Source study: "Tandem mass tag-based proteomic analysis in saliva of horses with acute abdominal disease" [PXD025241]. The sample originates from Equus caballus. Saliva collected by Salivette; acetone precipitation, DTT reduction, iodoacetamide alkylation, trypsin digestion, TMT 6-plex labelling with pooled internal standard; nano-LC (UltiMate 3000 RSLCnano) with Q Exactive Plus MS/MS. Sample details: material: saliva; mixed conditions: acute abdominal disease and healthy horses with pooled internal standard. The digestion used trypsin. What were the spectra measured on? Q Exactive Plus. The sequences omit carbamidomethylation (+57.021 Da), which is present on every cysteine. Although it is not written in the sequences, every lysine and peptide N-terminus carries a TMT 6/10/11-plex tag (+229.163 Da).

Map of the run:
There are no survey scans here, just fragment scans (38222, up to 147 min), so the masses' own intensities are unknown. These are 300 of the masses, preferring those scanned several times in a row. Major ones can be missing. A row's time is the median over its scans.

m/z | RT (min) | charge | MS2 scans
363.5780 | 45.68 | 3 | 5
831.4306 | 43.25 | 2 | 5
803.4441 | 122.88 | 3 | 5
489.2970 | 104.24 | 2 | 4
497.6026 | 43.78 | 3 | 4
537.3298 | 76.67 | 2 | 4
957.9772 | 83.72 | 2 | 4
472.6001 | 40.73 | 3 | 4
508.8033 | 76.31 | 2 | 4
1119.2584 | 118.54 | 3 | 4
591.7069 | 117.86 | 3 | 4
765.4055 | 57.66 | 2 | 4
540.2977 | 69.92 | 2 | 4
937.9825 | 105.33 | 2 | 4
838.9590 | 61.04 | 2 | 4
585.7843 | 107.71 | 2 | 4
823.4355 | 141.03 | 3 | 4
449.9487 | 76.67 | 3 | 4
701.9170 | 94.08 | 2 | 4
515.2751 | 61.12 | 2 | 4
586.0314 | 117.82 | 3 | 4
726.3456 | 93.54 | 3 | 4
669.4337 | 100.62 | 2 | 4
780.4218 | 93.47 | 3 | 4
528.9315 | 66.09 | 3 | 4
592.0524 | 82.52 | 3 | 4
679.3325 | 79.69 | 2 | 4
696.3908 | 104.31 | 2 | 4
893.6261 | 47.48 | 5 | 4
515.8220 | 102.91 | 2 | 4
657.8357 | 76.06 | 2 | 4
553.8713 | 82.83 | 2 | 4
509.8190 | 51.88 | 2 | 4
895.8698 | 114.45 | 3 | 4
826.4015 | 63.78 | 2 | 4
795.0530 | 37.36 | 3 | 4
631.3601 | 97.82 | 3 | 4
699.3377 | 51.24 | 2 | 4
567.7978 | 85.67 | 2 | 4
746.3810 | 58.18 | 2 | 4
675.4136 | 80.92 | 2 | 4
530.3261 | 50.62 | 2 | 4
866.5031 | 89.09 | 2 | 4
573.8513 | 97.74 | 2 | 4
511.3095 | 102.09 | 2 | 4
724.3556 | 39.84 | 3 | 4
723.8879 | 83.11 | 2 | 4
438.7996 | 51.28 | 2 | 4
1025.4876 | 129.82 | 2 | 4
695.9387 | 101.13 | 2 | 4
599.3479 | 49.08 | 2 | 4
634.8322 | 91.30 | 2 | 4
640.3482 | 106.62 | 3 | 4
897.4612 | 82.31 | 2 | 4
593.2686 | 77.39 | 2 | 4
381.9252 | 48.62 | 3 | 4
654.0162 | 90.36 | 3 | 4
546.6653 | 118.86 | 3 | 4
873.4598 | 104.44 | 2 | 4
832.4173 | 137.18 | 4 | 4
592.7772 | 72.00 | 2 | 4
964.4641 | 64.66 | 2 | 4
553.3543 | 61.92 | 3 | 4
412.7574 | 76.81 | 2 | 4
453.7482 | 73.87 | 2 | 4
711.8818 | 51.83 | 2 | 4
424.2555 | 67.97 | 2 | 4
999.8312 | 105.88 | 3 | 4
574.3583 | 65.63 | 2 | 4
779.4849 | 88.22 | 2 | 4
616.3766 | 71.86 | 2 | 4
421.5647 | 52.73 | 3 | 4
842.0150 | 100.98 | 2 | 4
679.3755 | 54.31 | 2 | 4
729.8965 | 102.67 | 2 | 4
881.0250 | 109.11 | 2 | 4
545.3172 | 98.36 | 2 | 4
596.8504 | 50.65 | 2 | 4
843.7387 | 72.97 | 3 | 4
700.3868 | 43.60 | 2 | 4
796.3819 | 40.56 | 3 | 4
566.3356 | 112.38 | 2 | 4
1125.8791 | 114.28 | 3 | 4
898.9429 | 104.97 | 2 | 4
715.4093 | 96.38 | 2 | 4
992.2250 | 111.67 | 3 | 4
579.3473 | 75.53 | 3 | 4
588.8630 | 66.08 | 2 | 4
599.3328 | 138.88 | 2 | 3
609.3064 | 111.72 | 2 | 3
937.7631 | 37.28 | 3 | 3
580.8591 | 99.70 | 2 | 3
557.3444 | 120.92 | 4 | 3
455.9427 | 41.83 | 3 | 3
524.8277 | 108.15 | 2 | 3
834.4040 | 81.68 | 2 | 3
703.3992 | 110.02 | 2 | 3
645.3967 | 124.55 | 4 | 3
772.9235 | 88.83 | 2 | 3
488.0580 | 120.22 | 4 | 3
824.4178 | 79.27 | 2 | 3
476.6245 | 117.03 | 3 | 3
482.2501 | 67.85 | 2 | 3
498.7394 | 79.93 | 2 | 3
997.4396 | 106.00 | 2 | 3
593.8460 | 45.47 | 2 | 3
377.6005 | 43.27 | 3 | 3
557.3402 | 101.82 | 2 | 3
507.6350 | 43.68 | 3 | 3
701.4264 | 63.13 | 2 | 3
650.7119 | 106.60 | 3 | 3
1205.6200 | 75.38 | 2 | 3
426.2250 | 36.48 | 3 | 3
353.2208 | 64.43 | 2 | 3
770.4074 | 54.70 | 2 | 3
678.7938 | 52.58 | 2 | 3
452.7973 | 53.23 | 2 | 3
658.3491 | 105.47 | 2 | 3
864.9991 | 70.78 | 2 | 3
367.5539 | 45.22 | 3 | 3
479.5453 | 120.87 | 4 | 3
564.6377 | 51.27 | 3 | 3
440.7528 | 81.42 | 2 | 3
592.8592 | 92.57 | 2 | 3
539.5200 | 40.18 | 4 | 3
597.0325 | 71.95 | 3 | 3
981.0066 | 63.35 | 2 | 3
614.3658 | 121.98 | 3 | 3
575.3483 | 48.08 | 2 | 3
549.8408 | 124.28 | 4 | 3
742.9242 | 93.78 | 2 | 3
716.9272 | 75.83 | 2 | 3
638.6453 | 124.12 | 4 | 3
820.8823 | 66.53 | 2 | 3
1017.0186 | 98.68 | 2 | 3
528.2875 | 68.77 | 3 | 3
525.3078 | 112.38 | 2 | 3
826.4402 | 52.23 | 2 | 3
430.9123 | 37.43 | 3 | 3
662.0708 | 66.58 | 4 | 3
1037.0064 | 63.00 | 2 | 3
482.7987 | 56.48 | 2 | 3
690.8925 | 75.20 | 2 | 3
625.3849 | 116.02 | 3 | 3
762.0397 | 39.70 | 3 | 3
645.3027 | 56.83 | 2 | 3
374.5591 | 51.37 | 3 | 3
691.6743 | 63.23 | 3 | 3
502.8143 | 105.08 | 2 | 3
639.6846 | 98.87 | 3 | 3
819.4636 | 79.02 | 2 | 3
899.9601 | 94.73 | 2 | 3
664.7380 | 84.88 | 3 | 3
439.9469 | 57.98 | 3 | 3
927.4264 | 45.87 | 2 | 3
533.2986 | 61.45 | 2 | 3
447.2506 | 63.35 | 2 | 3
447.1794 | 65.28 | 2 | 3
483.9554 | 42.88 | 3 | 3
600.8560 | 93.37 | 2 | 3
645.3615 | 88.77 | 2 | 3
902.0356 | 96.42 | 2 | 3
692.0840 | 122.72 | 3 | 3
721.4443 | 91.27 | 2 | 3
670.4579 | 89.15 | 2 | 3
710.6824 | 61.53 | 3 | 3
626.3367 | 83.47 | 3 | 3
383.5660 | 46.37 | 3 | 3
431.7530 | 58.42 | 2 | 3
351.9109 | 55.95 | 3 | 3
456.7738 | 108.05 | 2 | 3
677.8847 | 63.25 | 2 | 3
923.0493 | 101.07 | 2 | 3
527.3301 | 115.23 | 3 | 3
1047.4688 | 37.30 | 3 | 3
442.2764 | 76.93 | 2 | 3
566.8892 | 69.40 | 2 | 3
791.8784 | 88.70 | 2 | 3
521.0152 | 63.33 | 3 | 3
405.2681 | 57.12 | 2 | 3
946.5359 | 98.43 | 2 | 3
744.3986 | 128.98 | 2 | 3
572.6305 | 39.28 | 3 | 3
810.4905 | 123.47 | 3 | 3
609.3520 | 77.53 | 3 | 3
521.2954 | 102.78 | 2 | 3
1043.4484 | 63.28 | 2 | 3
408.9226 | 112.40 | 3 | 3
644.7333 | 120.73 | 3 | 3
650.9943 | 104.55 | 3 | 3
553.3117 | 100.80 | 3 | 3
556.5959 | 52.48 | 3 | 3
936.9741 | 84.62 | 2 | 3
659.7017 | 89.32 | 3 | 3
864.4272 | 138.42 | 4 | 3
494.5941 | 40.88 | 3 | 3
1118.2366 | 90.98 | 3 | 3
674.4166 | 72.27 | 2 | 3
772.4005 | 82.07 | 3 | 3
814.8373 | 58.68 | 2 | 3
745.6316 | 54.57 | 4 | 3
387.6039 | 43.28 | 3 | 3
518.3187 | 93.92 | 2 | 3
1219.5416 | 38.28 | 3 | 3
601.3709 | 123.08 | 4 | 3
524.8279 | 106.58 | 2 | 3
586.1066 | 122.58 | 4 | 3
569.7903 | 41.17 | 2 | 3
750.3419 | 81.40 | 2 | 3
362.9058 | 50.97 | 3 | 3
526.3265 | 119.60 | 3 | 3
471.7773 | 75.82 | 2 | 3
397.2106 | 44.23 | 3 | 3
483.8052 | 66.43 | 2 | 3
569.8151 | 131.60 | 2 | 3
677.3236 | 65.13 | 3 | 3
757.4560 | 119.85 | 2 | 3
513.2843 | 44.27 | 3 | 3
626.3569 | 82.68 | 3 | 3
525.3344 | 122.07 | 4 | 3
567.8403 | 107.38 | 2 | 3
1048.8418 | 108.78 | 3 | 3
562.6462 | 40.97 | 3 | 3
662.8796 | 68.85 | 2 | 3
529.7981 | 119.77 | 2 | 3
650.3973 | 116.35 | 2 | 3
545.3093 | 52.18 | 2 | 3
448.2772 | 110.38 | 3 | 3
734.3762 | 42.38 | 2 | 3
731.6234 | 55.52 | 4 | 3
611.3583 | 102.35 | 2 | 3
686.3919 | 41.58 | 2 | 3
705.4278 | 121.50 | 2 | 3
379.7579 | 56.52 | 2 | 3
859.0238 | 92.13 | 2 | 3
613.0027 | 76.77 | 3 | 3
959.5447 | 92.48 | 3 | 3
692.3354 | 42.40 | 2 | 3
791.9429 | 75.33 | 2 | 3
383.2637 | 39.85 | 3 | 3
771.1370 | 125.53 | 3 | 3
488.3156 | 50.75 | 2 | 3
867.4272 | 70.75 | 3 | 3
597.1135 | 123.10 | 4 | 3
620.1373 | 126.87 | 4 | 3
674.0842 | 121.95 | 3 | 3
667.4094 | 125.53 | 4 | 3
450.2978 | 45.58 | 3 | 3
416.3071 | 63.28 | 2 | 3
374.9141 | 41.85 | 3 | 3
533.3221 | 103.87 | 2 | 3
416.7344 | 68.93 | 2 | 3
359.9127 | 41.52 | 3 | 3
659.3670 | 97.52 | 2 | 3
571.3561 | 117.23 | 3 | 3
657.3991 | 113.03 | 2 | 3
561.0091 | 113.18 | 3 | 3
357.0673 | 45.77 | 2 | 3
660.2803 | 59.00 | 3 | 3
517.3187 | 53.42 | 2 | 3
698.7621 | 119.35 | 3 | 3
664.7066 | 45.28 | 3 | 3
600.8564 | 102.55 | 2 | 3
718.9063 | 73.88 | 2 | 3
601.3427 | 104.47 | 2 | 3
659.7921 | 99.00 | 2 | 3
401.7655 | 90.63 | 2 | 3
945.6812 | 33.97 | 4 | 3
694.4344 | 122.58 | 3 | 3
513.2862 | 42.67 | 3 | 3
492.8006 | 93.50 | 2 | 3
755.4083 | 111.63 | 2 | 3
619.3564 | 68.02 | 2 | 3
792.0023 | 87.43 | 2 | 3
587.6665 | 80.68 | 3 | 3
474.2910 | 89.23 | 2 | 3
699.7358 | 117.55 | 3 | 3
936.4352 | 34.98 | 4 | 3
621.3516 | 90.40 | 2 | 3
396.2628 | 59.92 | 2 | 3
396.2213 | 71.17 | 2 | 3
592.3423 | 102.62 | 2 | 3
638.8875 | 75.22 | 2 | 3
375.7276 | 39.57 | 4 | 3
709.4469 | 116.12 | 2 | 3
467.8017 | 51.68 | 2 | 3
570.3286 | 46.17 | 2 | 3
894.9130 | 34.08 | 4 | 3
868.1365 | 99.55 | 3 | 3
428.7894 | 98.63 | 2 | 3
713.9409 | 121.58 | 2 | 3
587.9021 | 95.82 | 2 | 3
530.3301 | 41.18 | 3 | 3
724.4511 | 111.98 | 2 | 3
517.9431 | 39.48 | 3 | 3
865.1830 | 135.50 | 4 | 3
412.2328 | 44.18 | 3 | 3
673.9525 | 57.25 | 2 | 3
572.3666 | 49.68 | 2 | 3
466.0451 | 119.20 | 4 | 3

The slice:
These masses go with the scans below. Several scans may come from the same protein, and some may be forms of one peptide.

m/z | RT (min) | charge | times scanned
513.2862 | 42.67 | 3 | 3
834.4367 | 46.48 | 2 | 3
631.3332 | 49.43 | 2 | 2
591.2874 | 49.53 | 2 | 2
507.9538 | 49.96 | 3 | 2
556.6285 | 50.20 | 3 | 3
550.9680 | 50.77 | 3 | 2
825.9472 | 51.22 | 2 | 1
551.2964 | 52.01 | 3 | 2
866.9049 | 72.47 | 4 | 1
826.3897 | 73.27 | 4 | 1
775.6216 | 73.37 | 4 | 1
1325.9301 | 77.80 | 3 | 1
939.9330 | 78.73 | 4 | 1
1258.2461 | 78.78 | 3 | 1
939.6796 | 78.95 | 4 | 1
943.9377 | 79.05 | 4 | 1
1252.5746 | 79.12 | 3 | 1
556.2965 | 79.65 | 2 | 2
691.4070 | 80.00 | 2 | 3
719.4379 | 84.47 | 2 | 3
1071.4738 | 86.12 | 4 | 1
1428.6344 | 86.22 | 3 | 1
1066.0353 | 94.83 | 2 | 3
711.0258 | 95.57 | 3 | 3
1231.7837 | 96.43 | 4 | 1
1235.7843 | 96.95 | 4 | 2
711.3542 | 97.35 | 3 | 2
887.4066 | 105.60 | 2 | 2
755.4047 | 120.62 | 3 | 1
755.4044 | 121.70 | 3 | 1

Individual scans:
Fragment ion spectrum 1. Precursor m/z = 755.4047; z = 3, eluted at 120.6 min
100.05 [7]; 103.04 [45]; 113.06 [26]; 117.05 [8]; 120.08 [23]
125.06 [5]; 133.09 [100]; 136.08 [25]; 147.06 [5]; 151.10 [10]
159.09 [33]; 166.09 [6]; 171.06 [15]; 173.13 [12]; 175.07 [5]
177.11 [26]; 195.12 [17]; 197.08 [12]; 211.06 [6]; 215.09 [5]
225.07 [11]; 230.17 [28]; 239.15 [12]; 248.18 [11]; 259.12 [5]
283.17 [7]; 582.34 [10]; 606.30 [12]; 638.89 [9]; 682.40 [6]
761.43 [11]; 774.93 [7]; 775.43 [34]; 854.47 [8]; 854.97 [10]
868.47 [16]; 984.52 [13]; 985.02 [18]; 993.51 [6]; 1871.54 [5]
Sequences that fit: {"NFDISKISGEWYSIF": "99%"}
Source protein: Major allergen Equ c 1 (Q95182)
Annotated peaks:
immonium F 120.08
immonium Y 136.08
immonium W 159.09
y1 166.09
tag ion 230.17
b6(2+) 582.34
b3 606.30
b7(2+) 638.89
b8(2+) 682.40
b10(2+) 775.43
b11(2+) 868.47
b13-18(2+) 984.52
b13-17(2+) 985.02
b13(2+) 993.51

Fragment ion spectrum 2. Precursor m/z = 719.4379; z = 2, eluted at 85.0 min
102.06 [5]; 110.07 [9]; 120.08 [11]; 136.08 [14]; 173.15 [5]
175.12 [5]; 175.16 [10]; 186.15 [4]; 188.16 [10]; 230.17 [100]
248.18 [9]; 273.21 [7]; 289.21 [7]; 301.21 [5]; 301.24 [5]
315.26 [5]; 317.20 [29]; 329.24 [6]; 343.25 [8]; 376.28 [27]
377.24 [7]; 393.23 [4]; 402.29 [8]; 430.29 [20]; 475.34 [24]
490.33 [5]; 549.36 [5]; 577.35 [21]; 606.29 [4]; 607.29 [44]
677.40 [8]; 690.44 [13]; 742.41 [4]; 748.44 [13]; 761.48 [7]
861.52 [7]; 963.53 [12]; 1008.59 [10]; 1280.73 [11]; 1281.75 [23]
Sequences that fit: {"SIFLASDVK": "99%"}
Source protein: Major allergen Equ c 1 (Q95182)
Annotated peaks:
immonium F 120.08
tag ion 230.17
a1 289.21
b1 317.20
y1 376.28
a2 402.29
b2 430.29
y2 475.34
a3 549.36
b3 577.35
y4 677.40
b4 690.44
y5 748.44
b5 761.48
y6 861.52
b7 963.53
y7 1008.59

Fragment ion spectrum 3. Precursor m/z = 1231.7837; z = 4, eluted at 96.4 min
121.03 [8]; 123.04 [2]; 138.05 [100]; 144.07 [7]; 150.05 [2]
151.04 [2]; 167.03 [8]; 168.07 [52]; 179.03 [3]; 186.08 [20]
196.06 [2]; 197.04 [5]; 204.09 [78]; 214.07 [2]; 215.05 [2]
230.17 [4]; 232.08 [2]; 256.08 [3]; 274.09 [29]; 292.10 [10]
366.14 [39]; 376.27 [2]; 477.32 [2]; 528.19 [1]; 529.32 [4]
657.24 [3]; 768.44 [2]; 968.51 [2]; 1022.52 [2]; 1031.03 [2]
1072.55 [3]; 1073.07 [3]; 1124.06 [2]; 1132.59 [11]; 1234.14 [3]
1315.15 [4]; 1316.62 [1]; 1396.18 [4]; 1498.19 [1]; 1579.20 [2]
Sequences that fit: {"ALDN[+2861.0001]SSLYAEYQTK at M+2": "90%"}
Source protein: Major allergen Equ c 1 (Q95182)
Annotated peaks:
oxonium HexNAc fragment 138.05
oxonium HexNAc fragment 144.07
oxonium HexNAc-2H2O 168.07
oxonium HexNAc-H2O 186.08
oxonium HexNAc 204.09
tag ion 230.17
oxonium NeuAc-H2O 274.09
oxonium NeuAc 292.10
oxonium HexHexNAc 366.14
y1 376.27
y2 477.32
oxonium Hex2HexNAc 528.19
b3 529.32
oxonium HexHexNAcNeuAc 657.24
y4 768.44
Y1(2+) 1132.59
Y3(2+) 1315.15
Y4(2+) 1396.18

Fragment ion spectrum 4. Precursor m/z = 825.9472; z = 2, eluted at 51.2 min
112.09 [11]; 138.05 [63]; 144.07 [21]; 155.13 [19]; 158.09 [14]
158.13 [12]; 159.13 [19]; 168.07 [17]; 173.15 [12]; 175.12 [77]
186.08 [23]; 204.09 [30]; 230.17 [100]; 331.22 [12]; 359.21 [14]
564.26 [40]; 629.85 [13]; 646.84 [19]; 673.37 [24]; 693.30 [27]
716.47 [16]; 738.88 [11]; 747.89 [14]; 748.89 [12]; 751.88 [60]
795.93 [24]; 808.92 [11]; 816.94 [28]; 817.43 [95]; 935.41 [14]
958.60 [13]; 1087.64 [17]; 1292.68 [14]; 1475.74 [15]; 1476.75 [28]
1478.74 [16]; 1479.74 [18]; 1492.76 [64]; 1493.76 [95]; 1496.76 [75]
Sequences that fit: {"EKIEENGSMR": "99%"}
Source protein: Major allergen Equ c 1 (Q95182)
Annotated peaks:
immonium R-17 112.09
y1-17 158.09
y1 175.12
tag ion 230.17
a1 331.22
b1 359.21
y5 564.26
b7(2+) 629.85
y9(2+) 646.84
b8(2+) 673.37
y6 693.30
b2 716.47
precursor-18(2+) 816.94
precursor-17(2+) 817.43
b4 958.60
b5 1087.64
y9 1292.68

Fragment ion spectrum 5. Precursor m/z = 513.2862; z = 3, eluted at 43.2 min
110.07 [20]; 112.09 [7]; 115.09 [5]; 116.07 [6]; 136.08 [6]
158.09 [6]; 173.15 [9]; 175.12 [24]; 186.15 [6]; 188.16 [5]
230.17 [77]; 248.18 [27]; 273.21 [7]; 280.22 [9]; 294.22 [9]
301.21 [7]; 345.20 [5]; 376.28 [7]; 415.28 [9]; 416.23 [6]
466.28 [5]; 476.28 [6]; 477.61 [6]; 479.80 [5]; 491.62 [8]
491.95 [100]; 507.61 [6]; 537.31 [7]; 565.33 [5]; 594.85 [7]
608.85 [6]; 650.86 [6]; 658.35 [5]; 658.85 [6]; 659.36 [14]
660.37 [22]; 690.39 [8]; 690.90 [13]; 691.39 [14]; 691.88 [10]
Sequences that fit: {"KIEENGSM[+15.9949]R": "80%"}
Source protein: Major allergen Equ c 1 (Q95182), if the peptide is right
Annotated peaks:
immonium R-17 112.09
y1-17 158.09
y1 175.12
tag ion 230.17
b1(2+) 294.22
b3(2+) 415.28
b4(2+) 479.80
precursor-64(3+) 491.95
precursor-17(3+) 507.61
b6(2+) 565.33
b7(2+) 608.85

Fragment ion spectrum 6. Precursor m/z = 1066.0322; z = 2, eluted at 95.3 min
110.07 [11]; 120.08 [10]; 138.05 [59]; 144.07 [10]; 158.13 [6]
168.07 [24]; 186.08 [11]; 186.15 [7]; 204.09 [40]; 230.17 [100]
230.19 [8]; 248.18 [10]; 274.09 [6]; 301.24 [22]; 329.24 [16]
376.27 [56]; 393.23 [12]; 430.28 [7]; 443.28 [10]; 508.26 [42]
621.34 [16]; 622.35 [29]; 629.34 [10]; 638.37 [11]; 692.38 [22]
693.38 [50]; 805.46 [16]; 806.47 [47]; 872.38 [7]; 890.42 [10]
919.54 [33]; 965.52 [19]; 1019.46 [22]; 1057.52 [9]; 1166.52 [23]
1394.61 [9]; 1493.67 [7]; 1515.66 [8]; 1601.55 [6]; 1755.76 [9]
Sequences that fit: {"VNGECTEFPMVFDK": "99%"}
Source protein: Major allergen Equ c 1 (Q95182)
Annotated peaks:
immonium F 120.08
tag ion 230.17
a1 301.24
b1 329.24
y1 376.27
b2 443.28
y3-17 621.34
b4 629.34
y3 638.37
b6 890.42
y6 965.52
b7 1019.46
precursor-17(2+) 1057.52
b8 1166.52
b10 1394.61
b11 1493.67
b13 1755.76

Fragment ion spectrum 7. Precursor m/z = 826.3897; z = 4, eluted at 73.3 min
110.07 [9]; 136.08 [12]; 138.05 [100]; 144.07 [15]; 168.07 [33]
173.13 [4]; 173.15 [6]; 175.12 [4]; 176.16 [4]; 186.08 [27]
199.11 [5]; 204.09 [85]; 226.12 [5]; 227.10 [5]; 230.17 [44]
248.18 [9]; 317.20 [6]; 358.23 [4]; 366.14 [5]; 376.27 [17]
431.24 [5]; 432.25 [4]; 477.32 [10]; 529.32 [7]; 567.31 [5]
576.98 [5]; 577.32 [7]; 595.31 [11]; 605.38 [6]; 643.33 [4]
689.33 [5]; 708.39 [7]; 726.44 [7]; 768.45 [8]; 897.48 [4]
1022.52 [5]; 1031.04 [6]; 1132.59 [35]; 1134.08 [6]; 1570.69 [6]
Sequences that fit: {"ALDNSSLYAEYQTK carrying about 1241 Da of N-glycan of unsettled composition": "90%"}
Source protein: Major allergen Equ c 1 (Q95182)
Annotated peaks:
immonium Y 136.08
oxonium HexNAc fragment 138.05
oxonium HexNAc fragment 144.07
oxonium HexNAc-2H2O 168.07
oxonium HexNAc-H2O 186.08
oxonium HexNAc 204.09
tag ion 230.17
oxonium HexHexNAc 366.14
y1 376.27
y2 477.32
b3 529.32
y3 605.38
y5 897.48
Y0(2+) 1031.04
Y1(2+) 1132.59

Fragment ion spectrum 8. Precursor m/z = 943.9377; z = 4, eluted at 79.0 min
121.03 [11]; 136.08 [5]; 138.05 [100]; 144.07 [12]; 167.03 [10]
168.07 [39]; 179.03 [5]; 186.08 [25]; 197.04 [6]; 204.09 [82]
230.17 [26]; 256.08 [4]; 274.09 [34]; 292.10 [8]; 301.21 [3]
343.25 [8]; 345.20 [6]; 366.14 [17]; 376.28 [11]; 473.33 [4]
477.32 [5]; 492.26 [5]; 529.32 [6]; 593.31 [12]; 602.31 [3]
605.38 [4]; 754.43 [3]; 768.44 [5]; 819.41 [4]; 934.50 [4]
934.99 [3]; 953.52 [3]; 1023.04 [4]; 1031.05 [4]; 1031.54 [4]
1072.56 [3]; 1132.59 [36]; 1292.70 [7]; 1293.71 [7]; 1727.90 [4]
Sequences that fit: {"ALDNSSLYAEYQTK carrying about 1712 Da of N-glycan of unsettled composition": "90%"}
Source protein: Major allergen Equ c 1 (Q95182)
Annotated peaks:
immonium Y 136.08
oxonium HexNAc fragment 138.05
oxonium HexNAc fragment 144.07
oxonium HexNAc-2H2O 168.07
oxonium HexNAc-H2O 186.08
oxonium HexNAc 204.09
tag ion 230.17
b1 301.21
oxonium HexHexNAc 366.14
y1 376.28
y2 477.32
b3 529.32
y3 605.38
y4 768.44
Y0(2+) 1031.05
Y1(2+) 1132.59

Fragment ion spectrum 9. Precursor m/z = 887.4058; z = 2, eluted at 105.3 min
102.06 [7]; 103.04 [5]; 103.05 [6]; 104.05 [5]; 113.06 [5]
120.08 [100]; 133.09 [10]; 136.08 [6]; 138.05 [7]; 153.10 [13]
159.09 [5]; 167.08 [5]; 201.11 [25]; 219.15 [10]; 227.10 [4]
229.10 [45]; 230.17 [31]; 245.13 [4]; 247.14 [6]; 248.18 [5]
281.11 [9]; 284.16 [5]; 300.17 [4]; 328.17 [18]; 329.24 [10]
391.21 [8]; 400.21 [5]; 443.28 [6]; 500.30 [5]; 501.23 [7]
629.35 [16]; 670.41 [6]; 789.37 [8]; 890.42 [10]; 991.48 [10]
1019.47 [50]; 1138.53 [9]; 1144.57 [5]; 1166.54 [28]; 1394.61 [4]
Against scan 6, this peptide measures about 357.25 Da lighter. Recurring here: scan 6's b1, b2, b4, b6, b7, b8 and b10. Moved by the same mass: that scan's y3 to 281.11 (y2 here).
Sequences that fit: {"VNGECTEFPMVFD": "99%"}
Source protein: Major allergen Equ c 1 (Q95182)
Annotated peaks:
immonium E 102.06
immonium M 104.05
immonium F 120.08
PM-28 internal 201.11
VF-28 internal 219.15
PM internal 229.10
tag ion 230.17
FP internal 245.13
VF internal 247.14
y2 281.11
PMV internal 328.17
b1 329.24
b2 443.28
b3 500.30
b4 629.35
b5 789.37
b6 890.42
b7 1019.47
a8 1138.53
b8 1166.54
b10 1394.61

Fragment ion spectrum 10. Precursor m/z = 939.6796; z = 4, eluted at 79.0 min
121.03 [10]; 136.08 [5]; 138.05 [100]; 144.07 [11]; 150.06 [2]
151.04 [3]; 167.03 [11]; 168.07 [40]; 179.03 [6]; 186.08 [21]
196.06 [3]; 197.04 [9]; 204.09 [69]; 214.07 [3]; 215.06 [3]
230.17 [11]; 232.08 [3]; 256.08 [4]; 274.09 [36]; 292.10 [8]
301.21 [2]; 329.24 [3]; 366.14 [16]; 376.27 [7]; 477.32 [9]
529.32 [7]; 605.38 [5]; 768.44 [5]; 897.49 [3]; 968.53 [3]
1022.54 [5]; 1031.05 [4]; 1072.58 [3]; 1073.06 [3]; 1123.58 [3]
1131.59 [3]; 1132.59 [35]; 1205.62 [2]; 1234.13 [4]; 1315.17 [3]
Sequences that fit: {"ALDN[+1694.6027]SSLYAEYQTK": "90%"}
Source protein: Major allergen Equ c 1 (Q95182)
Annotated peaks:
immonium Y 136.08
oxonium HexNAc fragment 138.05
oxonium HexNAc fragment 144.07
oxonium HexNAc-2H2O 168.07
oxonium HexNAc-H2O 186.08
oxonium HexNAc 204.09
tag ion 230.17
oxonium NeuAc-H2O 274.09
oxonium NeuAc 292.10
b1 301.21
oxonium HexHexNAc 366.14
y1 376.27
y2 477.32
b3 529.32
y3 605.38
y4 768.44
y5 897.49
y6 968.53
Y0(2+) 1031.05
y7 1131.59
Y1(2+) 1132.59
Y1+Fuc(2+) 1205.62
Y2(2+) 1234.13
Y3(2+) 1315.17

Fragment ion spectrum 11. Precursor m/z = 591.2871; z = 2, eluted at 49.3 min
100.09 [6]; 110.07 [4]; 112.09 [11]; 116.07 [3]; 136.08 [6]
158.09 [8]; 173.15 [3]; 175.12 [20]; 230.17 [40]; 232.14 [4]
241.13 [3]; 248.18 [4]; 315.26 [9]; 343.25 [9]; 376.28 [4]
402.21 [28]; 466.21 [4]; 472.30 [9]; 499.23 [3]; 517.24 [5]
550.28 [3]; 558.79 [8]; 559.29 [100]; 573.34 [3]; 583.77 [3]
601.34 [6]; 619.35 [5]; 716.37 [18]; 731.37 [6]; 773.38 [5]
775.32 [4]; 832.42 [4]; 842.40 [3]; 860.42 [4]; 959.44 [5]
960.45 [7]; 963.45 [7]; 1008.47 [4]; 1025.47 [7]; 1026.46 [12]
Sequences that fit: {"IEEN[+0.9840]GSM[+15.9949]R": "99%"}
Source protein: Major allergen Equ c 1 (Q95182)
Annotated peaks:
immonium R-17 112.09
y1-17 158.09
y1 175.12
tag ion 230.17
a1 315.26
b1 343.25
y4-64 402.21
y4 466.21
b2 472.30
y5-64 517.24
precursor-64(2+) 559.29
a3 573.34
b3 601.34
b4 716.37
b5 773.38
y7-64 775.32
a6 832.42
b6-18 842.40
b6 860.42

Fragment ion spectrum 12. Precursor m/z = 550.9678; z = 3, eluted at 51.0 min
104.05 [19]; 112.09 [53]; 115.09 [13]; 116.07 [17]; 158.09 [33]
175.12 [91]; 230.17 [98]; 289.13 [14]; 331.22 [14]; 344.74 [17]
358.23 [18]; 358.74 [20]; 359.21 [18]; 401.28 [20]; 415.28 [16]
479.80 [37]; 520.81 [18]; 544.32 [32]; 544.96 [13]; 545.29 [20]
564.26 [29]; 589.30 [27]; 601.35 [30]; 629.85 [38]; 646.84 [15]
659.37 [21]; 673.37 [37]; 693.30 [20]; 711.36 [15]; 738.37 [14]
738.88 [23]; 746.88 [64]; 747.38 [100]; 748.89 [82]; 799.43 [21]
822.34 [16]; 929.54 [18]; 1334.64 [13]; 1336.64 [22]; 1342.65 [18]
The same neutral mass as scan 4, at another charge and at about the same time. Shared peaks include that scan's b1, b7(2+), b8(2+), y1, y5, y6 and y9(2+).
Sequences that fit: {"EKIEENGSMR": "99%"}
Source protein: Major allergen Equ c 1 (Q95182)
Annotated peaks:
immonium M 104.05
immonium R-17 112.09
y1-17 158.09
y1 175.12
tag ion 230.17
y2-17 289.13
a1 331.22
b2(2+) 358.74
b1 359.21
b3(2+) 415.28
b4(2+) 479.80
b5(2+) 544.32
precursor-17(3+) 545.29
y5 564.26
b6(2+) 601.35
b7(2+) 629.85
y9(2+) 646.84
b8(2+) 673.37
y6 693.30
y7 822.34

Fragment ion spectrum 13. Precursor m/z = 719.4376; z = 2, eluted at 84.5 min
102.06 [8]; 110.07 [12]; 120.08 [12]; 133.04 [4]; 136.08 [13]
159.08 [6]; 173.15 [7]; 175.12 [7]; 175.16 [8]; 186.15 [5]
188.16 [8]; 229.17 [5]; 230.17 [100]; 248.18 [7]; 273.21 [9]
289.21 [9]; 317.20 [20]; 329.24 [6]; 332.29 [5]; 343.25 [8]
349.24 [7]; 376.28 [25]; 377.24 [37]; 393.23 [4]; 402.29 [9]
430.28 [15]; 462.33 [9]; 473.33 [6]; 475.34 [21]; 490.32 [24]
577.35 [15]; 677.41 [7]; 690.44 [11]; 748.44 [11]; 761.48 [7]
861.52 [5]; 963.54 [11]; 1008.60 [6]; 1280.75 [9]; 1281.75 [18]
Same precursor as scan 2. Shared peaks include scan 2's b5, b7, y1, y2, y4, y5, y6 and y7.
Sequences that fit: {"SIFLASDVK": "99%"}
Source protein: Major allergen Equ c 1 (Q95182)
Annotated peaks:
immonium F 120.08
tag ion 230.17
a1 289.21
b1 317.20
y1 376.28
a2 402.29
b2 430.28
y2 475.34
b3 577.35
y4 677.41
b4 690.44
y5 748.44
b5 761.48
y6 861.52
b7 963.54
y7 1008.60

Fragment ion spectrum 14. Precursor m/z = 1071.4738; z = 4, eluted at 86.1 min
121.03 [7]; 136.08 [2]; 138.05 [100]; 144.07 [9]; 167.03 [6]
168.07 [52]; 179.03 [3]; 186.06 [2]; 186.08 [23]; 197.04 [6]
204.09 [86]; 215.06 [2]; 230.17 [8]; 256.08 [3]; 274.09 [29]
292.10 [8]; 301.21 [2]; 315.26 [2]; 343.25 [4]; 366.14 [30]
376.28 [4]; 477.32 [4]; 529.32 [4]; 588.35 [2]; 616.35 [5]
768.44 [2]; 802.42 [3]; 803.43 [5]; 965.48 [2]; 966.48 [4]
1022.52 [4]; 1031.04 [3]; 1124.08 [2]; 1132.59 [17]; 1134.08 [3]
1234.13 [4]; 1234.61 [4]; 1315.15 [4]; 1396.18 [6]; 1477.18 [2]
Sequences that fit: {"ALDNSSLYAEYQTK carrying about 2222 Da of N-glycan of unsettled composition": "90%"}
Source protein: Major allergen Equ c 1 (Q95182)
Annotated peaks:
immonium Y 136.08
oxonium HexNAc fragment 138.05
oxonium HexNAc fragment 144.07
oxonium HexNAc-2H2O 168.07
oxonium HexNAc-H2O 186.08
oxonium HexNAc 204.09
tag ion 230.17
oxonium NeuAc-H2O 274.09
oxonium NeuAc 292.10
b1 301.21
oxonium HexHexNAc 366.14
y1 376.28
y2 477.32
b3 529.32
y3-17 588.35
y4 768.44
Y0(2+) 1031.04
Y1(2+) 1132.59
Y2(2+) 1234.13
Y3(2+) 1315.15
Y4(2+) 1396.18
Y5(2+) 1477.18

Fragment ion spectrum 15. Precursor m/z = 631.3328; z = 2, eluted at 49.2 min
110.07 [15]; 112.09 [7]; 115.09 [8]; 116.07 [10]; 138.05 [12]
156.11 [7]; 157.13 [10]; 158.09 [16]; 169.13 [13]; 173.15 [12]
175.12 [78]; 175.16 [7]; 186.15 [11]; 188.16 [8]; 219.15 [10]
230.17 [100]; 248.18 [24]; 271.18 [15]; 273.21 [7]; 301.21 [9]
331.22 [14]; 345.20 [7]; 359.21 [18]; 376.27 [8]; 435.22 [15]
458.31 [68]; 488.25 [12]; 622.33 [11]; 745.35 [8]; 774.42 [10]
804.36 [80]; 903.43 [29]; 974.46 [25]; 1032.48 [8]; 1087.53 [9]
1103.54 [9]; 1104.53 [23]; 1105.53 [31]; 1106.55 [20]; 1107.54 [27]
Sequences that fit: {"EENSDVAIR": "99%"}
Source protein: Major allergen Equ c 1 (Q95182)
Annotated peaks:
immonium R-17 112.09
y1-17 158.09
y1 175.12
tag ion 230.17
y2-17 271.18
a1 331.22
b1 359.21
y4 458.31
b2 488.25
precursor-18(2+) 622.33
b5 804.36
b6 903.43
b7 974.46

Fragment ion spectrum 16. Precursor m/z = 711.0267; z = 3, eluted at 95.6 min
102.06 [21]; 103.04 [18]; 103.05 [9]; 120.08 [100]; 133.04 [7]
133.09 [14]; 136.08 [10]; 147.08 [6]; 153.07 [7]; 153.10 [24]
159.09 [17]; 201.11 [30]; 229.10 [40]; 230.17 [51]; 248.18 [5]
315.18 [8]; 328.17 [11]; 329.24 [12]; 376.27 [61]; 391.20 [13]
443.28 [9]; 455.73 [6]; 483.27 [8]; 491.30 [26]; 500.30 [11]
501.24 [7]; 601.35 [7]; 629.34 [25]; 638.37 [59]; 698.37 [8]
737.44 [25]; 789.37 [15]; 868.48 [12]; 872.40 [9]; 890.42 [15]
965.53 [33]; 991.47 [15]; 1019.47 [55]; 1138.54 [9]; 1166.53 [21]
The same neutral mass as scan 6, at another charge and at about the same time. Shared peaks include scan 6's b2, b4, b6, b7, b8, y1, y3 and y6.
Sequences that fit: {"VNGECTEFPMVFDK": "99%"}
Source protein: Major allergen Equ c 1 (Q95182)
Annotated peaks:
immonium E 102.06
immonium F 120.08
immonium C(cam) 133.04
PM-28 internal 201.11
PM internal 229.10
tag ion 230.17
PMV internal 328.17
b1 329.24
y1 376.27
b2 443.28
y6(2+) 483.27
y2 491.30
b3 500.30
a4 601.35
b4 629.34
y3 638.37
y4 737.44
b5 789.37
y5 868.48
b6-18 872.40
b6 890.42
y6 965.53
a7 991.47
b7 1019.47
a8 1138.54
b8 1166.53

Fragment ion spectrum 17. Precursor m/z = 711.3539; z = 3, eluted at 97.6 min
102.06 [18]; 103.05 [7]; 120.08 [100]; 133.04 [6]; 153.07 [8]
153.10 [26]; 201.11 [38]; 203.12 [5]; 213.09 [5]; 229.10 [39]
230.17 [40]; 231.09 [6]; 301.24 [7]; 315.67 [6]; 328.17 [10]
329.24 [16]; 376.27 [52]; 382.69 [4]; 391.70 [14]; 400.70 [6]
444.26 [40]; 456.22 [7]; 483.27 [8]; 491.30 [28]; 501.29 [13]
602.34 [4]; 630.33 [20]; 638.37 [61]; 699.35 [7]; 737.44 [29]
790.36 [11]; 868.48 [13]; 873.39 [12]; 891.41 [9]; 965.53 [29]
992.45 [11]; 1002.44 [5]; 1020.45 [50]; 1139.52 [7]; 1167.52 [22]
Against scan 16, the neutral mass is about 0.98 Da heavier. The peaks in common include that scan's b1, y1, y2, y3, y4, y5, y6 and y6(2+). Moved by the same mass: scan 16's b2 to 444.26, b3 to 501.29, b4 to 630.33, b5 to 790.36, b6 to 891.41.
Sequences that fit: {"VN[+0.9840]GECTEFPMVFDK": "99%"}
Source protein: Major allergen Equ c 1 (Q95182)
Annotated peaks:
immonium E 102.06
immonium F 120.08
immonium C(cam) 133.04
PM-28 internal 201.11
PM internal 229.10
tag ion 230.17
a1 301.24
PMV internal 328.17
b1 329.24
y1 376.27
b2 444.26
y6(2+) 483.27
y2 491.30
b3 501.29
a4 602.34
b4 630.33
y3 638.37
y4 737.44
b5 790.36
y5 868.48
b6-18 873.39
b6 891.41
y6 965.53
a7 992.45
b7-18 1002.44
b7 1020.45
a8 1139.52
b8 1167.52

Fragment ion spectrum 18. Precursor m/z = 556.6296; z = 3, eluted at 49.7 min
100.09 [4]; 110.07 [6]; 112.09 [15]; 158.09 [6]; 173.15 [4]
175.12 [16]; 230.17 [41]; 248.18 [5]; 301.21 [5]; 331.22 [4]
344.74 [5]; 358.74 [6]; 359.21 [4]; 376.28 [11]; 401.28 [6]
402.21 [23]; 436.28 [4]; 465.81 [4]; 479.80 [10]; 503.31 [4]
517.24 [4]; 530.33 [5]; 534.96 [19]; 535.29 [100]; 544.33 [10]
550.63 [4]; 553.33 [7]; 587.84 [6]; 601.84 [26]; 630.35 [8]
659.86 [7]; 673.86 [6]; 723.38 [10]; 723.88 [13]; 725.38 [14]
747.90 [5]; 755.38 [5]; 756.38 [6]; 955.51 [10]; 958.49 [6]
Against scan 12, this peptide measures about 16.99 Da heavier. Shared peaks include scan 12's b2(2+), b4(2+), b5(2+) and y1.
Sequences that fit: {"EKIEEN[+0.9840]GSM[+15.9949]R": "98%"}
Source protein: Major allergen Equ c 1 (Q95182)
Annotated peaks:
immonium R-17 112.09
y1-17 158.09
y1 175.12
tag ion 230.17
a1 331.22
b2(2+) 358.74
y4-64 402.21
b4(2+) 479.80
y5-64 517.24
precursor-64(3+) 535.29
b5(2+) 544.33
precursor-18(3+) 550.63
b6(2+) 601.84
b7(2+) 630.35
b8(2+) 673.86

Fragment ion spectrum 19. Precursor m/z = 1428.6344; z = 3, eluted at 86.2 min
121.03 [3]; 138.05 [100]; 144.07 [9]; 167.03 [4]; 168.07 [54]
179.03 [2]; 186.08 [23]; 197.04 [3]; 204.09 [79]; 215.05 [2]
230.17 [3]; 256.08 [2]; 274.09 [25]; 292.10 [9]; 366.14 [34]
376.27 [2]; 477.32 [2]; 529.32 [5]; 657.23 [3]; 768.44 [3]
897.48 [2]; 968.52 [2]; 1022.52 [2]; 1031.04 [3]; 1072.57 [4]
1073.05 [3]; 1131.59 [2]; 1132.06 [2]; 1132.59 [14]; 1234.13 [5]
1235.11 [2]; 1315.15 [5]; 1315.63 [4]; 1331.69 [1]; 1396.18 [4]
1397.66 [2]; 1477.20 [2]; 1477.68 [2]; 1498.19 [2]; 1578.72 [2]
Sequences that fit: {"ALDNSSLYAEYQTK plus an N-glycan near 2223 Da; its composition is open": "90%"}
Source protein: Major allergen Equ c 1 (Q95182)
Annotated peaks:
oxonium HexNAc fragment 138.05
oxonium HexNAc fragment 144.07
oxonium HexNAc-2H2O 168.07
oxonium HexNAc-H2O 186.08
oxonium HexNAc 204.09
tag ion 230.17
oxonium HexHexNAc 366.14
y1 376.27
y2 477.32
b3 529.32
y4 768.44
y5 897.48
y6 968.52
Y0(2+) 1031.04
y7 1131.59
Y1(2+) 1132.59
Y2(2+) 1234.13
Y3(2+) 1315.15
y9 1331.69
Y4(2+) 1396.18
Y5(2+) 1477.20

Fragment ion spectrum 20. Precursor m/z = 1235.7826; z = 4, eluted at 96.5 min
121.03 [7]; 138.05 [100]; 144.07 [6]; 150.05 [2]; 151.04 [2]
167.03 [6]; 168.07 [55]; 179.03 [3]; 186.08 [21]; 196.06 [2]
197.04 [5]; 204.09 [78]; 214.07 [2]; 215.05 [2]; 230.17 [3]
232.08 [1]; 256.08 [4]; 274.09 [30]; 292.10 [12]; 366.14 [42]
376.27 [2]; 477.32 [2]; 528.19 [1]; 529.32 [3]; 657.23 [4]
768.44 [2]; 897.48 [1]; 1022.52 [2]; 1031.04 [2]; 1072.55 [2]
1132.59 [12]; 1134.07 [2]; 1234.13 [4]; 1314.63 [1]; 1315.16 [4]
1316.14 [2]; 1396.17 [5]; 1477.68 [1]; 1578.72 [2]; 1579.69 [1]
Sequences that fit: {"ALDNSSLYAEYQTK, glycosylated (about 2879 Da of glycan, composition uncertain)": "90%"}
Source protein: Major allergen Equ c 1 (Q95182)
Annotated peaks:
oxonium HexNAc fragment 138.05
oxonium HexNAc fragment 144.07
oxonium HexNAc-2H2O 168.07
oxonium HexNAc-H2O 186.08
oxonium HexNAc 204.09
tag ion 230.17
oxonium NeuAc-H2O 274.09
oxonium NeuAc 292.10
oxonium HexHexNAc 366.14
y1 376.27
y2 477.32
oxonium Hex2HexNAc 528.19
b3 529.32
oxonium HexHexNAcNeuAc 657.23
y4 768.44
y5 897.48
Y0(2+) 1031.04
Y1(2+) 1132.59
Y2(2+) 1234.13
Y3(2+) 1315.16
Y4(2+) 1396.17

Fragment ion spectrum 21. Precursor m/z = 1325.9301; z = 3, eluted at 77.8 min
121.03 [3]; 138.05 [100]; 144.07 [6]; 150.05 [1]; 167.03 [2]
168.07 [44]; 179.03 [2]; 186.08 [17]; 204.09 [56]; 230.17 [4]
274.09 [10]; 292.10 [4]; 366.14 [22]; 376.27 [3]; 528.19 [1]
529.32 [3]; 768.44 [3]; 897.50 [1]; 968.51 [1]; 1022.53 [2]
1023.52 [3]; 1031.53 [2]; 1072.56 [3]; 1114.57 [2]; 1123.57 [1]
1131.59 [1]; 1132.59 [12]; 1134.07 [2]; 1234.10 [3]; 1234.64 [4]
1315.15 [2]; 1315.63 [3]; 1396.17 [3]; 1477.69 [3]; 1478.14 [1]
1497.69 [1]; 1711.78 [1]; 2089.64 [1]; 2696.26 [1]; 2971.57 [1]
Sequences that fit: {"ALDN[+1913.6770]SSLYAEYQTK at M+1": "90%"}
Source protein: Major allergen Equ c 1 (Q95182)
Annotated peaks:
oxonium HexNAc fragment 138.05
oxonium HexNAc fragment 144.07
oxonium HexNAc-2H2O 168.07
oxonium HexNAc-H2O 186.08
oxonium HexNAc 204.09
tag ion 230.17
oxonium NeuAc-H2O 274.09
oxonium NeuAc 292.10
oxonium HexHexNAc 366.14
y1 376.27
oxonium Hex2HexNAc 528.19
b3 529.32
y4 768.44
y5 897.50
y6 968.51
y7-17 1114.57
y7 1131.59
Y1(2+) 1132.59
Y3(2+) 1315.15
Y4(2+) 1396.17

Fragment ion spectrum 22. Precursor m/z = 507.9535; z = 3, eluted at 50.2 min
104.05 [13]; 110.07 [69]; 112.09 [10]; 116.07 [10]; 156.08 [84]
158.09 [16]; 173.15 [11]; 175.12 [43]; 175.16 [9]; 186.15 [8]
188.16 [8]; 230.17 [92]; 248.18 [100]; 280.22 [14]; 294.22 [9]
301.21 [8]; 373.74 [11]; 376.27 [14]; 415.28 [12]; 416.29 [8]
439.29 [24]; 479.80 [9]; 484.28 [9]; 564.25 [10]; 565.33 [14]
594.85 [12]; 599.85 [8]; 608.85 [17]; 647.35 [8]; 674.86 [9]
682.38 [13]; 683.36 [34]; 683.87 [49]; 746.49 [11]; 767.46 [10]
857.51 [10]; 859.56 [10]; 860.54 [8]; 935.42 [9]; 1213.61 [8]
Against scan 4, the neutral mass is about 129.04 Da lighter. Shared peaks include that scan's y1 and y5. Shifted by that mass, divided by the ion's charge: that scan's b7(2+) to 565.33 (b6(2+) here), b8(2+) to 608.85 (b7(2+) here).
Sequences that fit: {"KIEENGSMR": "99%"}
Source protein: Major allergen Equ c 1 (Q95182)
Annotated peaks:
immonium M 104.05
immonium R-17 112.09
y1-17 158.09
y1 175.12
tag ion 230.17
b1(2+) 294.22
b3(2+) 415.28
b4(2+) 479.80
y5 564.25
b6(2+) 565.33
b7-18(2+) 599.85
b7(2+) 608.85
y8 935.42

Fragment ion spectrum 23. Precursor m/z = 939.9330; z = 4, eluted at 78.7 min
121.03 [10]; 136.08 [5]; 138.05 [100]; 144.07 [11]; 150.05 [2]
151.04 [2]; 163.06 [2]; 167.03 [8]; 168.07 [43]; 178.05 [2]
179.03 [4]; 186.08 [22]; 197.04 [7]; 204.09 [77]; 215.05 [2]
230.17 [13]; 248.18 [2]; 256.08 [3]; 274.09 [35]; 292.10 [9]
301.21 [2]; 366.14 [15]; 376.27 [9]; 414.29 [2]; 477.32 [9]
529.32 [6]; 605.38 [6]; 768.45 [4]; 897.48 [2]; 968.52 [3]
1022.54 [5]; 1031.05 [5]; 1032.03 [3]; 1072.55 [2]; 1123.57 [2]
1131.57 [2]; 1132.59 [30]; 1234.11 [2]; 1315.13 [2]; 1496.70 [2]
Sequences that fit: {"ALDNSSLYAEYQTK with an N-glycan of about 1696 Da, composition not settled": "90%"}
Source protein: Major allergen Equ c 1 (Q95182)
Annotated peaks:
immonium Y 136.08
oxonium HexNAc fragment 138.05
oxonium HexNAc fragment 144.07
oxonium HexNAc-2H2O 168.07
oxonium HexNAc-H2O 186.08
oxonium HexNAc 204.09
tag ion 230.17
b1 301.21
oxonium HexHexNAc 366.14
y1 376.27
b2 414.29
y2 477.32
b3 529.32
y3 605.38
y4 768.45
y5 897.48
y6 968.52
Y0(2+) 1031.05
y7 1131.57
Y1(2+) 1132.59
Y2(2+) 1234.11
Y3(2+) 1315.13

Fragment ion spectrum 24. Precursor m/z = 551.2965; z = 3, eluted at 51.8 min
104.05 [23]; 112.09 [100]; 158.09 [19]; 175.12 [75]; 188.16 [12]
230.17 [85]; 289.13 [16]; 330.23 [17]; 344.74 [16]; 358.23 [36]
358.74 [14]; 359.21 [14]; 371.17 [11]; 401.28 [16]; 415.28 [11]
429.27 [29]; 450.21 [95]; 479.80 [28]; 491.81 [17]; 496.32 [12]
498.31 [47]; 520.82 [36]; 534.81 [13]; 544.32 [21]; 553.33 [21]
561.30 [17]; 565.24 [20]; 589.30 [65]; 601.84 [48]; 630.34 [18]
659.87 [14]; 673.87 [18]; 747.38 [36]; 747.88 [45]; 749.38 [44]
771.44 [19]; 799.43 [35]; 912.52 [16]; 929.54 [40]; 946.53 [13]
Against scan 12, this peptide measures about 0.99 Da heavier. Recurring here: that scan's b1, b2(2+), b3(2+), b4(2+), b5(2+) and y1. Shifted by that mass, divided by the ion's charge: that scan's b6(2+) to 601.84, b7(2+) to 630.34, b8(2+) to 673.87, y5 to 565.24.
Sequences that fit: {"EKIEEN[+0.9840]GSMR": "99%"}
Source protein: Major allergen Equ c 1 (Q95182)
Annotated peaks:
immonium M 104.05
immonium R-17 112.09
y1-17 158.09
y1 175.12
tag ion 230.17
y2-17 289.13
b2(2+) 358.74
b1 359.21
b3(2+) 415.28
y4 450.21
b4(2+) 479.80
b5(2+) 544.32
y5 565.24
b6(2+) 601.84
b7(2+) 630.34
b8(2+) 673.87

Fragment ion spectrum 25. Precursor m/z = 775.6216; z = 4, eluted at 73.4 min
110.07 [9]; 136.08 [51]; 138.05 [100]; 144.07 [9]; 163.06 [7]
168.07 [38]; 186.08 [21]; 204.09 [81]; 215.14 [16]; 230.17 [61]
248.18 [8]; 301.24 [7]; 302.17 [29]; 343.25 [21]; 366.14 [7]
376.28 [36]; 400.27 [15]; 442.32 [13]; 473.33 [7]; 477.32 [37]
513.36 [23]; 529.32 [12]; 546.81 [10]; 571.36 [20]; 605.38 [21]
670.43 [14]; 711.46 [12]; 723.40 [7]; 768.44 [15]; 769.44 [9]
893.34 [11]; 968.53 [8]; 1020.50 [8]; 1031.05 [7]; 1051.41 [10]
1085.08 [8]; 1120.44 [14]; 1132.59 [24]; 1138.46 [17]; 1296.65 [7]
Sequences that fit: {"ALDNSSLYAEYQTK carrying about 1038 Da of N-glycan of unsettled composition": "90%"}
Source protein: Major allergen Equ c 1 (Q95182)
Annotated peaks:
immonium Y 136.08
oxonium HexNAc fragment 138.05
oxonium HexNAc fragment 144.07
oxonium HexNAc-2H2O 168.07
oxonium HexNAc-H2O 186.08
oxonium HexNAc 204.09
tag ion 230.17
oxonium HexHexNAc 366.14
y1 376.28
y2 477.32
b3 529.32
y3 605.38
y4 768.44
y6 968.53
Y0(2+) 1031.05
Y1(2+) 1132.59

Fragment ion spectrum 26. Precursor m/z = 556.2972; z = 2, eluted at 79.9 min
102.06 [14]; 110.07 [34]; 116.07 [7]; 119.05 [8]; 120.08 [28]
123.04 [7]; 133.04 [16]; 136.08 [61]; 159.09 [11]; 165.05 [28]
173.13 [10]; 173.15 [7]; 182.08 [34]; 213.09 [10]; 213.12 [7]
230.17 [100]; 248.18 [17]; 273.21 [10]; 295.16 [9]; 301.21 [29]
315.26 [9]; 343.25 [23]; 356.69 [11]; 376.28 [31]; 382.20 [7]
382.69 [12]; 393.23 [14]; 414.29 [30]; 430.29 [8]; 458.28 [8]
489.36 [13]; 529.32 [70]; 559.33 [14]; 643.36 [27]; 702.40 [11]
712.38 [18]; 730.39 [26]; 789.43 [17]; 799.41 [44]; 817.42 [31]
Sequences that fit: {"ALDNSSLY": "99%"}
Source protein: Major allergen Equ c 1 (Q95182)
Annotated peaks:
immonium Y 136.08
y1 182.08
tag ion 230.17
a1 273.21
y2 295.16
b1 301.21
y3 382.20
b2 414.29
b3 529.32
b4 643.36
a5 702.40
b5-18 712.38
b5 730.39
a6 789.43
b6-18 799.41
b6 817.42

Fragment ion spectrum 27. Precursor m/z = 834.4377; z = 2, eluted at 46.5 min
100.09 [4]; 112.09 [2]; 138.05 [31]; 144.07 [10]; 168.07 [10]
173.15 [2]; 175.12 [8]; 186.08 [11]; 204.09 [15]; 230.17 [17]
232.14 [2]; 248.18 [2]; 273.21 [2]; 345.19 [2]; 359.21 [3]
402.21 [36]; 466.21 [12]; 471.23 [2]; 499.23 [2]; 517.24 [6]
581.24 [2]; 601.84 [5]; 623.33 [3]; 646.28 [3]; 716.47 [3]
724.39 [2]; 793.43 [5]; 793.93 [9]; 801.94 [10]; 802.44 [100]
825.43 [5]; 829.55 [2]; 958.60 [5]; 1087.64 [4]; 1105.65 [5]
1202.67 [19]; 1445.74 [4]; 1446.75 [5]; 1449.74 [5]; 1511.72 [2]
Compared with scan 24, this peptide measures about 15.99 Da heavier. The peaks in common include that scan's b1, b6(2+) and y1. Moved by the same mass: that scan's y4 to 466.21, y5 to 581.24.
Sequences that fit: {"EKIEEN[+0.9840]GSM[+15.9949]R": "99%"}
Source protein: Major allergen Equ c 1 (Q95182)
Annotated peaks:
immonium R-17 112.09
y1 175.12
tag ion 230.17
b1 359.21
y4-64 402.21
y4 466.21
y5-64 517.24
y5 581.24
b6(2+) 601.84
y6-64 646.28
b2 716.47
precursor-64(2+) 802.44
precursor-18(2+) 825.43
b3 829.55
b4 958.60
b5 1087.64
b6 1202.67

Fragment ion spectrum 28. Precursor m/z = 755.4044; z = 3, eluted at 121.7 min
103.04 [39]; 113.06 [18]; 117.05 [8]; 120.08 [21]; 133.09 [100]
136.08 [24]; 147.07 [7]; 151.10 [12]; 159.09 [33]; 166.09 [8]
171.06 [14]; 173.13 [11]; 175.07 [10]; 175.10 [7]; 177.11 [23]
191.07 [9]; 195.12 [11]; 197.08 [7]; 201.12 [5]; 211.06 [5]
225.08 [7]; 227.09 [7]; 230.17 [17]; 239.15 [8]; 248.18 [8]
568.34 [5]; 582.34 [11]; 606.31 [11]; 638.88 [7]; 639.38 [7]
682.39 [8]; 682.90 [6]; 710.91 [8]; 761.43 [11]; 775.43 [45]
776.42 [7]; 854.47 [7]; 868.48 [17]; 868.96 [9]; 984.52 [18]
Same precursor as scan 1. The peaks in common include that scan's b3, b6(2+), b7(2+), b8(2+), b10(2+), b11(2+) and y1.
Sequences that fit: {"NFDISKISGEWYSIF": "99%"}
Source protein: Major allergen Equ c 1 (Q95182)
Annotated peaks:
immonium F 120.08
immonium Y 136.08
immonium W 159.09
y1 166.09
tag ion 230.17
b6(2+) 582.34
b3 606.31
b7(2+) 638.88
b8(2+) 682.39
b9(2+) 710.91
b10(2+) 775.43
b11(2+) 868.48
b13-18(2+) 984.52

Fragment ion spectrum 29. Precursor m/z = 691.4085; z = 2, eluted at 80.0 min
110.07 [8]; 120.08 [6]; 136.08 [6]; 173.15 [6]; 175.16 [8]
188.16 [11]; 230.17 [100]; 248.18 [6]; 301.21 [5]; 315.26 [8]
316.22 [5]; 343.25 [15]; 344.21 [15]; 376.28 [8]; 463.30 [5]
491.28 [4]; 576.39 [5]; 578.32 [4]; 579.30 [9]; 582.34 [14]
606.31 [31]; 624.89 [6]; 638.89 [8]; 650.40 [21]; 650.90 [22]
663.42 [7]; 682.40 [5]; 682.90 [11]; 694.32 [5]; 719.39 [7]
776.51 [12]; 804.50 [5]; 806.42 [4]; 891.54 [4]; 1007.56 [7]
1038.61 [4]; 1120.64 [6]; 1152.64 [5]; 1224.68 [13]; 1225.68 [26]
Against scan 28, this peptide measures about 882.39 Da lighter. Recurring here: that scan's b3, b6(2+) and b7(2+).
Sequences that fit: {"NFDISKIS": "99%"}
Source protein: Major allergen Equ c 1 (Q95182)
Annotated peaks:
immonium F 120.08
tag ion 230.17
a1 316.22
b1 344.21
b2 491.28
y3 576.39
b6(2+) 582.34
b3 606.31
b7(2+) 638.89
y4 663.42
precursor-18(2+) 682.40
precursor-17(2+) 682.90
b4 719.39
y5 776.51
b5 806.42
y6 891.54
y7 1038.61

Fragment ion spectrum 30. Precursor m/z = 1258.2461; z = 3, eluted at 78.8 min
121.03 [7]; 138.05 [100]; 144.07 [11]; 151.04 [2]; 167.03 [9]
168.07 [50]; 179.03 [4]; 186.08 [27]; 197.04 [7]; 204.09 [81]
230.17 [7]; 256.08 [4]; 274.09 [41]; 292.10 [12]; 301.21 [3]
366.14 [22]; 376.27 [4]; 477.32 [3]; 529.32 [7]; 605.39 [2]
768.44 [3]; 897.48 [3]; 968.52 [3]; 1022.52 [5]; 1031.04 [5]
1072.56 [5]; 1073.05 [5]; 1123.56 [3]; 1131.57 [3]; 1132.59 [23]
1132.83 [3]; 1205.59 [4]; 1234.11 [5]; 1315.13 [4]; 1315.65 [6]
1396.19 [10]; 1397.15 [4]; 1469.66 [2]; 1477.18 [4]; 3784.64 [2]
Sequences that fit: {"ALDNSSLYAEYQTK, glycosylated (about 1712 Da of glycan, composition uncertain)": "90%"}
Source protein: Major allergen Equ c 1 (Q95182)
Annotated peaks:
oxonium HexNAc fragment 138.05
oxonium HexNAc fragment 144.07
oxonium HexNAc-2H2O 168.07
oxonium HexNAc-H2O 186.08
oxonium HexNAc 204.09
tag ion 230.17
b1 301.21
oxonium HexHexNAc 366.14
y1 376.27
y2 477.32
b3 529.32
y3 605.39
y4 768.44
y5 897.48
y6 968.52
Y0(2+) 1031.04
y7 1131.57
Y1(2+) 1132.59
Y2(2+) 1234.11
Y4(2+) 1396.19
Y5(2+) 1477.18

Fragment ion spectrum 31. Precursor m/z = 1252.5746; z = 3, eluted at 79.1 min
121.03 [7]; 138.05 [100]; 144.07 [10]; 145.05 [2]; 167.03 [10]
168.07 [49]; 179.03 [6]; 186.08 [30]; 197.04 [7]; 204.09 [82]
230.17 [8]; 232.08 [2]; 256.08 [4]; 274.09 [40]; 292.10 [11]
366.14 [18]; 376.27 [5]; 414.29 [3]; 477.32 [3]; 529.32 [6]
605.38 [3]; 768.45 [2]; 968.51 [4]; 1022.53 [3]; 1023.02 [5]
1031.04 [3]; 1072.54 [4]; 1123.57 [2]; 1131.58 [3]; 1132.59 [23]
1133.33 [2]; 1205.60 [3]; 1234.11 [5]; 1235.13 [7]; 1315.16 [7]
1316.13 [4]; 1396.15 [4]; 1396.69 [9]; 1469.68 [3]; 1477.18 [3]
Sequences that fit: {"ALDNSSLYAEYQTK carrying about 1695 Da of N-glycan of unsettled composition": "90%"}
Source protein: Major allergen Equ c 1 (Q95182)
Annotated peaks:
oxonium HexNAc fragment 138.05
oxonium HexNAc fragment 144.07
oxonium HexNAc-2H2O 168.07
oxonium HexNAc-H2O 186.08
oxonium HexNAc 204.09
tag ion 230.17
oxonium NeuAc-H2O 274.09
oxonium NeuAc 292.10
oxonium HexHexNAc 366.14
y1 376.27
b2 414.29
y2 477.32
b3 529.32
y3 605.38
y4 768.45
Y0(2+) 1031.04
y7 1131.58
Y1(2+) 1132.59
Y3(2+) 1315.16

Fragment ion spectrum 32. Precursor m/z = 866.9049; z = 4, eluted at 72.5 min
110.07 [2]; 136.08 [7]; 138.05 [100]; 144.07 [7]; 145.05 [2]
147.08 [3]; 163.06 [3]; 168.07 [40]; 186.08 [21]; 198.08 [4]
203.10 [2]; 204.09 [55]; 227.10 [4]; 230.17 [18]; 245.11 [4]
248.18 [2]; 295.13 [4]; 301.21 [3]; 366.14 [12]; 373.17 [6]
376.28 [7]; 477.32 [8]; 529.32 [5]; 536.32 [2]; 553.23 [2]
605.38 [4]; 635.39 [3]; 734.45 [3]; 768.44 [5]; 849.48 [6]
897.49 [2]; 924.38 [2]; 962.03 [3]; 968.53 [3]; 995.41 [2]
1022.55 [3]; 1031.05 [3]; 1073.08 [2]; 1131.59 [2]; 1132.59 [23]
Sequences that fit: {"ALDN[+1403.5073]SSLYAEYQTK": "90%"}
Source protein: Major allergen Equ c 1 (Q95182)
Annotated peaks:
immonium Y 136.08
oxonium HexNAc fragment 138.05
oxonium HexNAc fragment 144.07
oxonium HexNAc-2H2O 168.07
oxonium HexNAc-H2O 186.08
oxonium HexNAc 204.09
tag ion 230.17
b1 301.21
oxonium HexHexNAc 366.14
y1 376.28
y2 477.32
b3 529.32
y3 605.38
y4 768.44
y5 897.49
y6 968.53
Y0(2+) 1031.05
y7 1131.59
Y1(2+) 1132.59

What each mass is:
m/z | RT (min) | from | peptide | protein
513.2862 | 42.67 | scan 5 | KIEENGSM[+15.9949]R (uncertain) | Major allergen Equ c 1 (Q95182), if the peptide is right
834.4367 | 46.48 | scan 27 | EKIEEN[+0.9840]GSM[+15.9949]R | Major allergen Equ c 1 (Q95182)
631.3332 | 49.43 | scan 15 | EENSDVAIR | Major allergen Equ c 1 (Q95182)
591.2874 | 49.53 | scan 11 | IEEN[+0.9840]GSM[+15.9949]R | Major allergen Equ c 1 (Q95182)
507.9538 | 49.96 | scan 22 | KIEENGSMR | Major allergen Equ c 1 (Q95182)
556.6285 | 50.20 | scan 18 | EKIEEN[+0.9840]GSM[+15.9949]R | Major allergen Equ c 1 (Q95182)
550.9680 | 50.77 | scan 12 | EKIEENGSMR | Major allergen Equ c 1 (Q95182)
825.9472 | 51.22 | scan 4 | EKIEENGSMR | Major allergen Equ c 1 (Q95182)
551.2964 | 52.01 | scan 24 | EKIEEN[+0.9840]GSMR | Major allergen Equ c 1 (Q95182)
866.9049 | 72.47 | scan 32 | ALDN[+1403.5073]SSLYAEYQTK | Major allergen Equ c 1 (Q95182)
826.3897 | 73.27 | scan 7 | ALDNSSLYAEYQTK, glycosylated (about 1241 Da of glycan, composition uncertain) | Major allergen Equ c 1 (Q95182)
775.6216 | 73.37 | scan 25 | ALDNSSLYAEYQTK plus an N-glycan near 1038 Da; its composition is open | Major allergen Equ c 1 (Q95182)
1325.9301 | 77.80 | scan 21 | ALDN[+1913.6770]SSLYAEYQTK at M+1 | Major allergen Equ c 1 (Q95182)
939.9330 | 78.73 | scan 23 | ALDNSSLYAEYQTK carrying about 1696 Da of N-glycan of unsettled composition | Major allergen Equ c 1 (Q95182)
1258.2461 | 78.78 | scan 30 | ALDNSSLYAEYQTK carrying about 1712 Da of N-glycan of unsettled composition | Major allergen Equ c 1 (Q95182)
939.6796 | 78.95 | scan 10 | ALDN[+1694.6027]SSLYAEYQTK | Major allergen Equ c 1 (Q95182)
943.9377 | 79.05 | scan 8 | ALDNSSLYAEYQTK plus an N-glycan near 1712 Da; its composition is open | Major allergen Equ c 1 (Q95182)
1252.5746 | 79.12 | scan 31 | ALDNSSLYAEYQTK plus an N-glycan near 1695 Da; its composition is open | Major allergen Equ c 1 (Q95182)
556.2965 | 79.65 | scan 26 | ALDNSSLY | Major allergen Equ c 1 (Q95182)
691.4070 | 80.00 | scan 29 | NFDISKIS | Major allergen Equ c 1 (Q95182)
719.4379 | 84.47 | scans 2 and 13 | SIFLASDVK | Major allergen Equ c 1 (Q95182)
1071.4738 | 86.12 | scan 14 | ALDNSSLYAEYQTK, glycosylated (about 2222 Da of glycan, composition uncertain) | Major allergen Equ c 1 (Q95182)
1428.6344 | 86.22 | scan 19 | ALDNSSLYAEYQTK carrying about 2223 Da of N-glycan of unsettled composition | Major allergen Equ c 1 (Q95182)
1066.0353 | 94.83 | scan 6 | VNGECTEFPMVFDK | Major allergen Equ c 1 (Q95182)
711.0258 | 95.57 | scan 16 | VNGECTEFPMVFDK | Major allergen Equ c 1 (Q95182)
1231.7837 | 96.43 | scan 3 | ALDN[+2861.0001]SSLYAEYQTK at M+2 | Major allergen Equ c 1 (Q95182)
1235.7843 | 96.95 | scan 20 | ALDNSSLYAEYQTK carrying about 2879 Da of N-glycan of unsettled composition | Major allergen Equ c 1 (Q95182)
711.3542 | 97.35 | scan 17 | VN[+0.9840]GECTEFPMVFDK | Major allergen Equ c 1 (Q95182)
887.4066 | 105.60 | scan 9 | VNGECTEFPMVFD | Major allergen Equ c 1 (Q95182)
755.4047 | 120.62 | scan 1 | NFDISKISGEWYSIF | Major allergen Equ c 1 (Q95182)
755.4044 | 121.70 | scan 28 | NFDISKISGEWYSIF | Major allergen Equ c 1 (Q95182)

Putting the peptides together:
- Scans 1, 2, 3, 4, 6, 7, 8, 9, 10, 11, 12, 13, 14, 15, 16, 17, 18, 19, 20, 21, 22, 23, 24, 25, 26, 27, 28, 29, 30, 31 and 32: 11 peptides of Major allergen Equ c 1 (Q95182). These scans cover residues 18-57 and 65-92 of its 187 residues. Scan 5 may belong here too.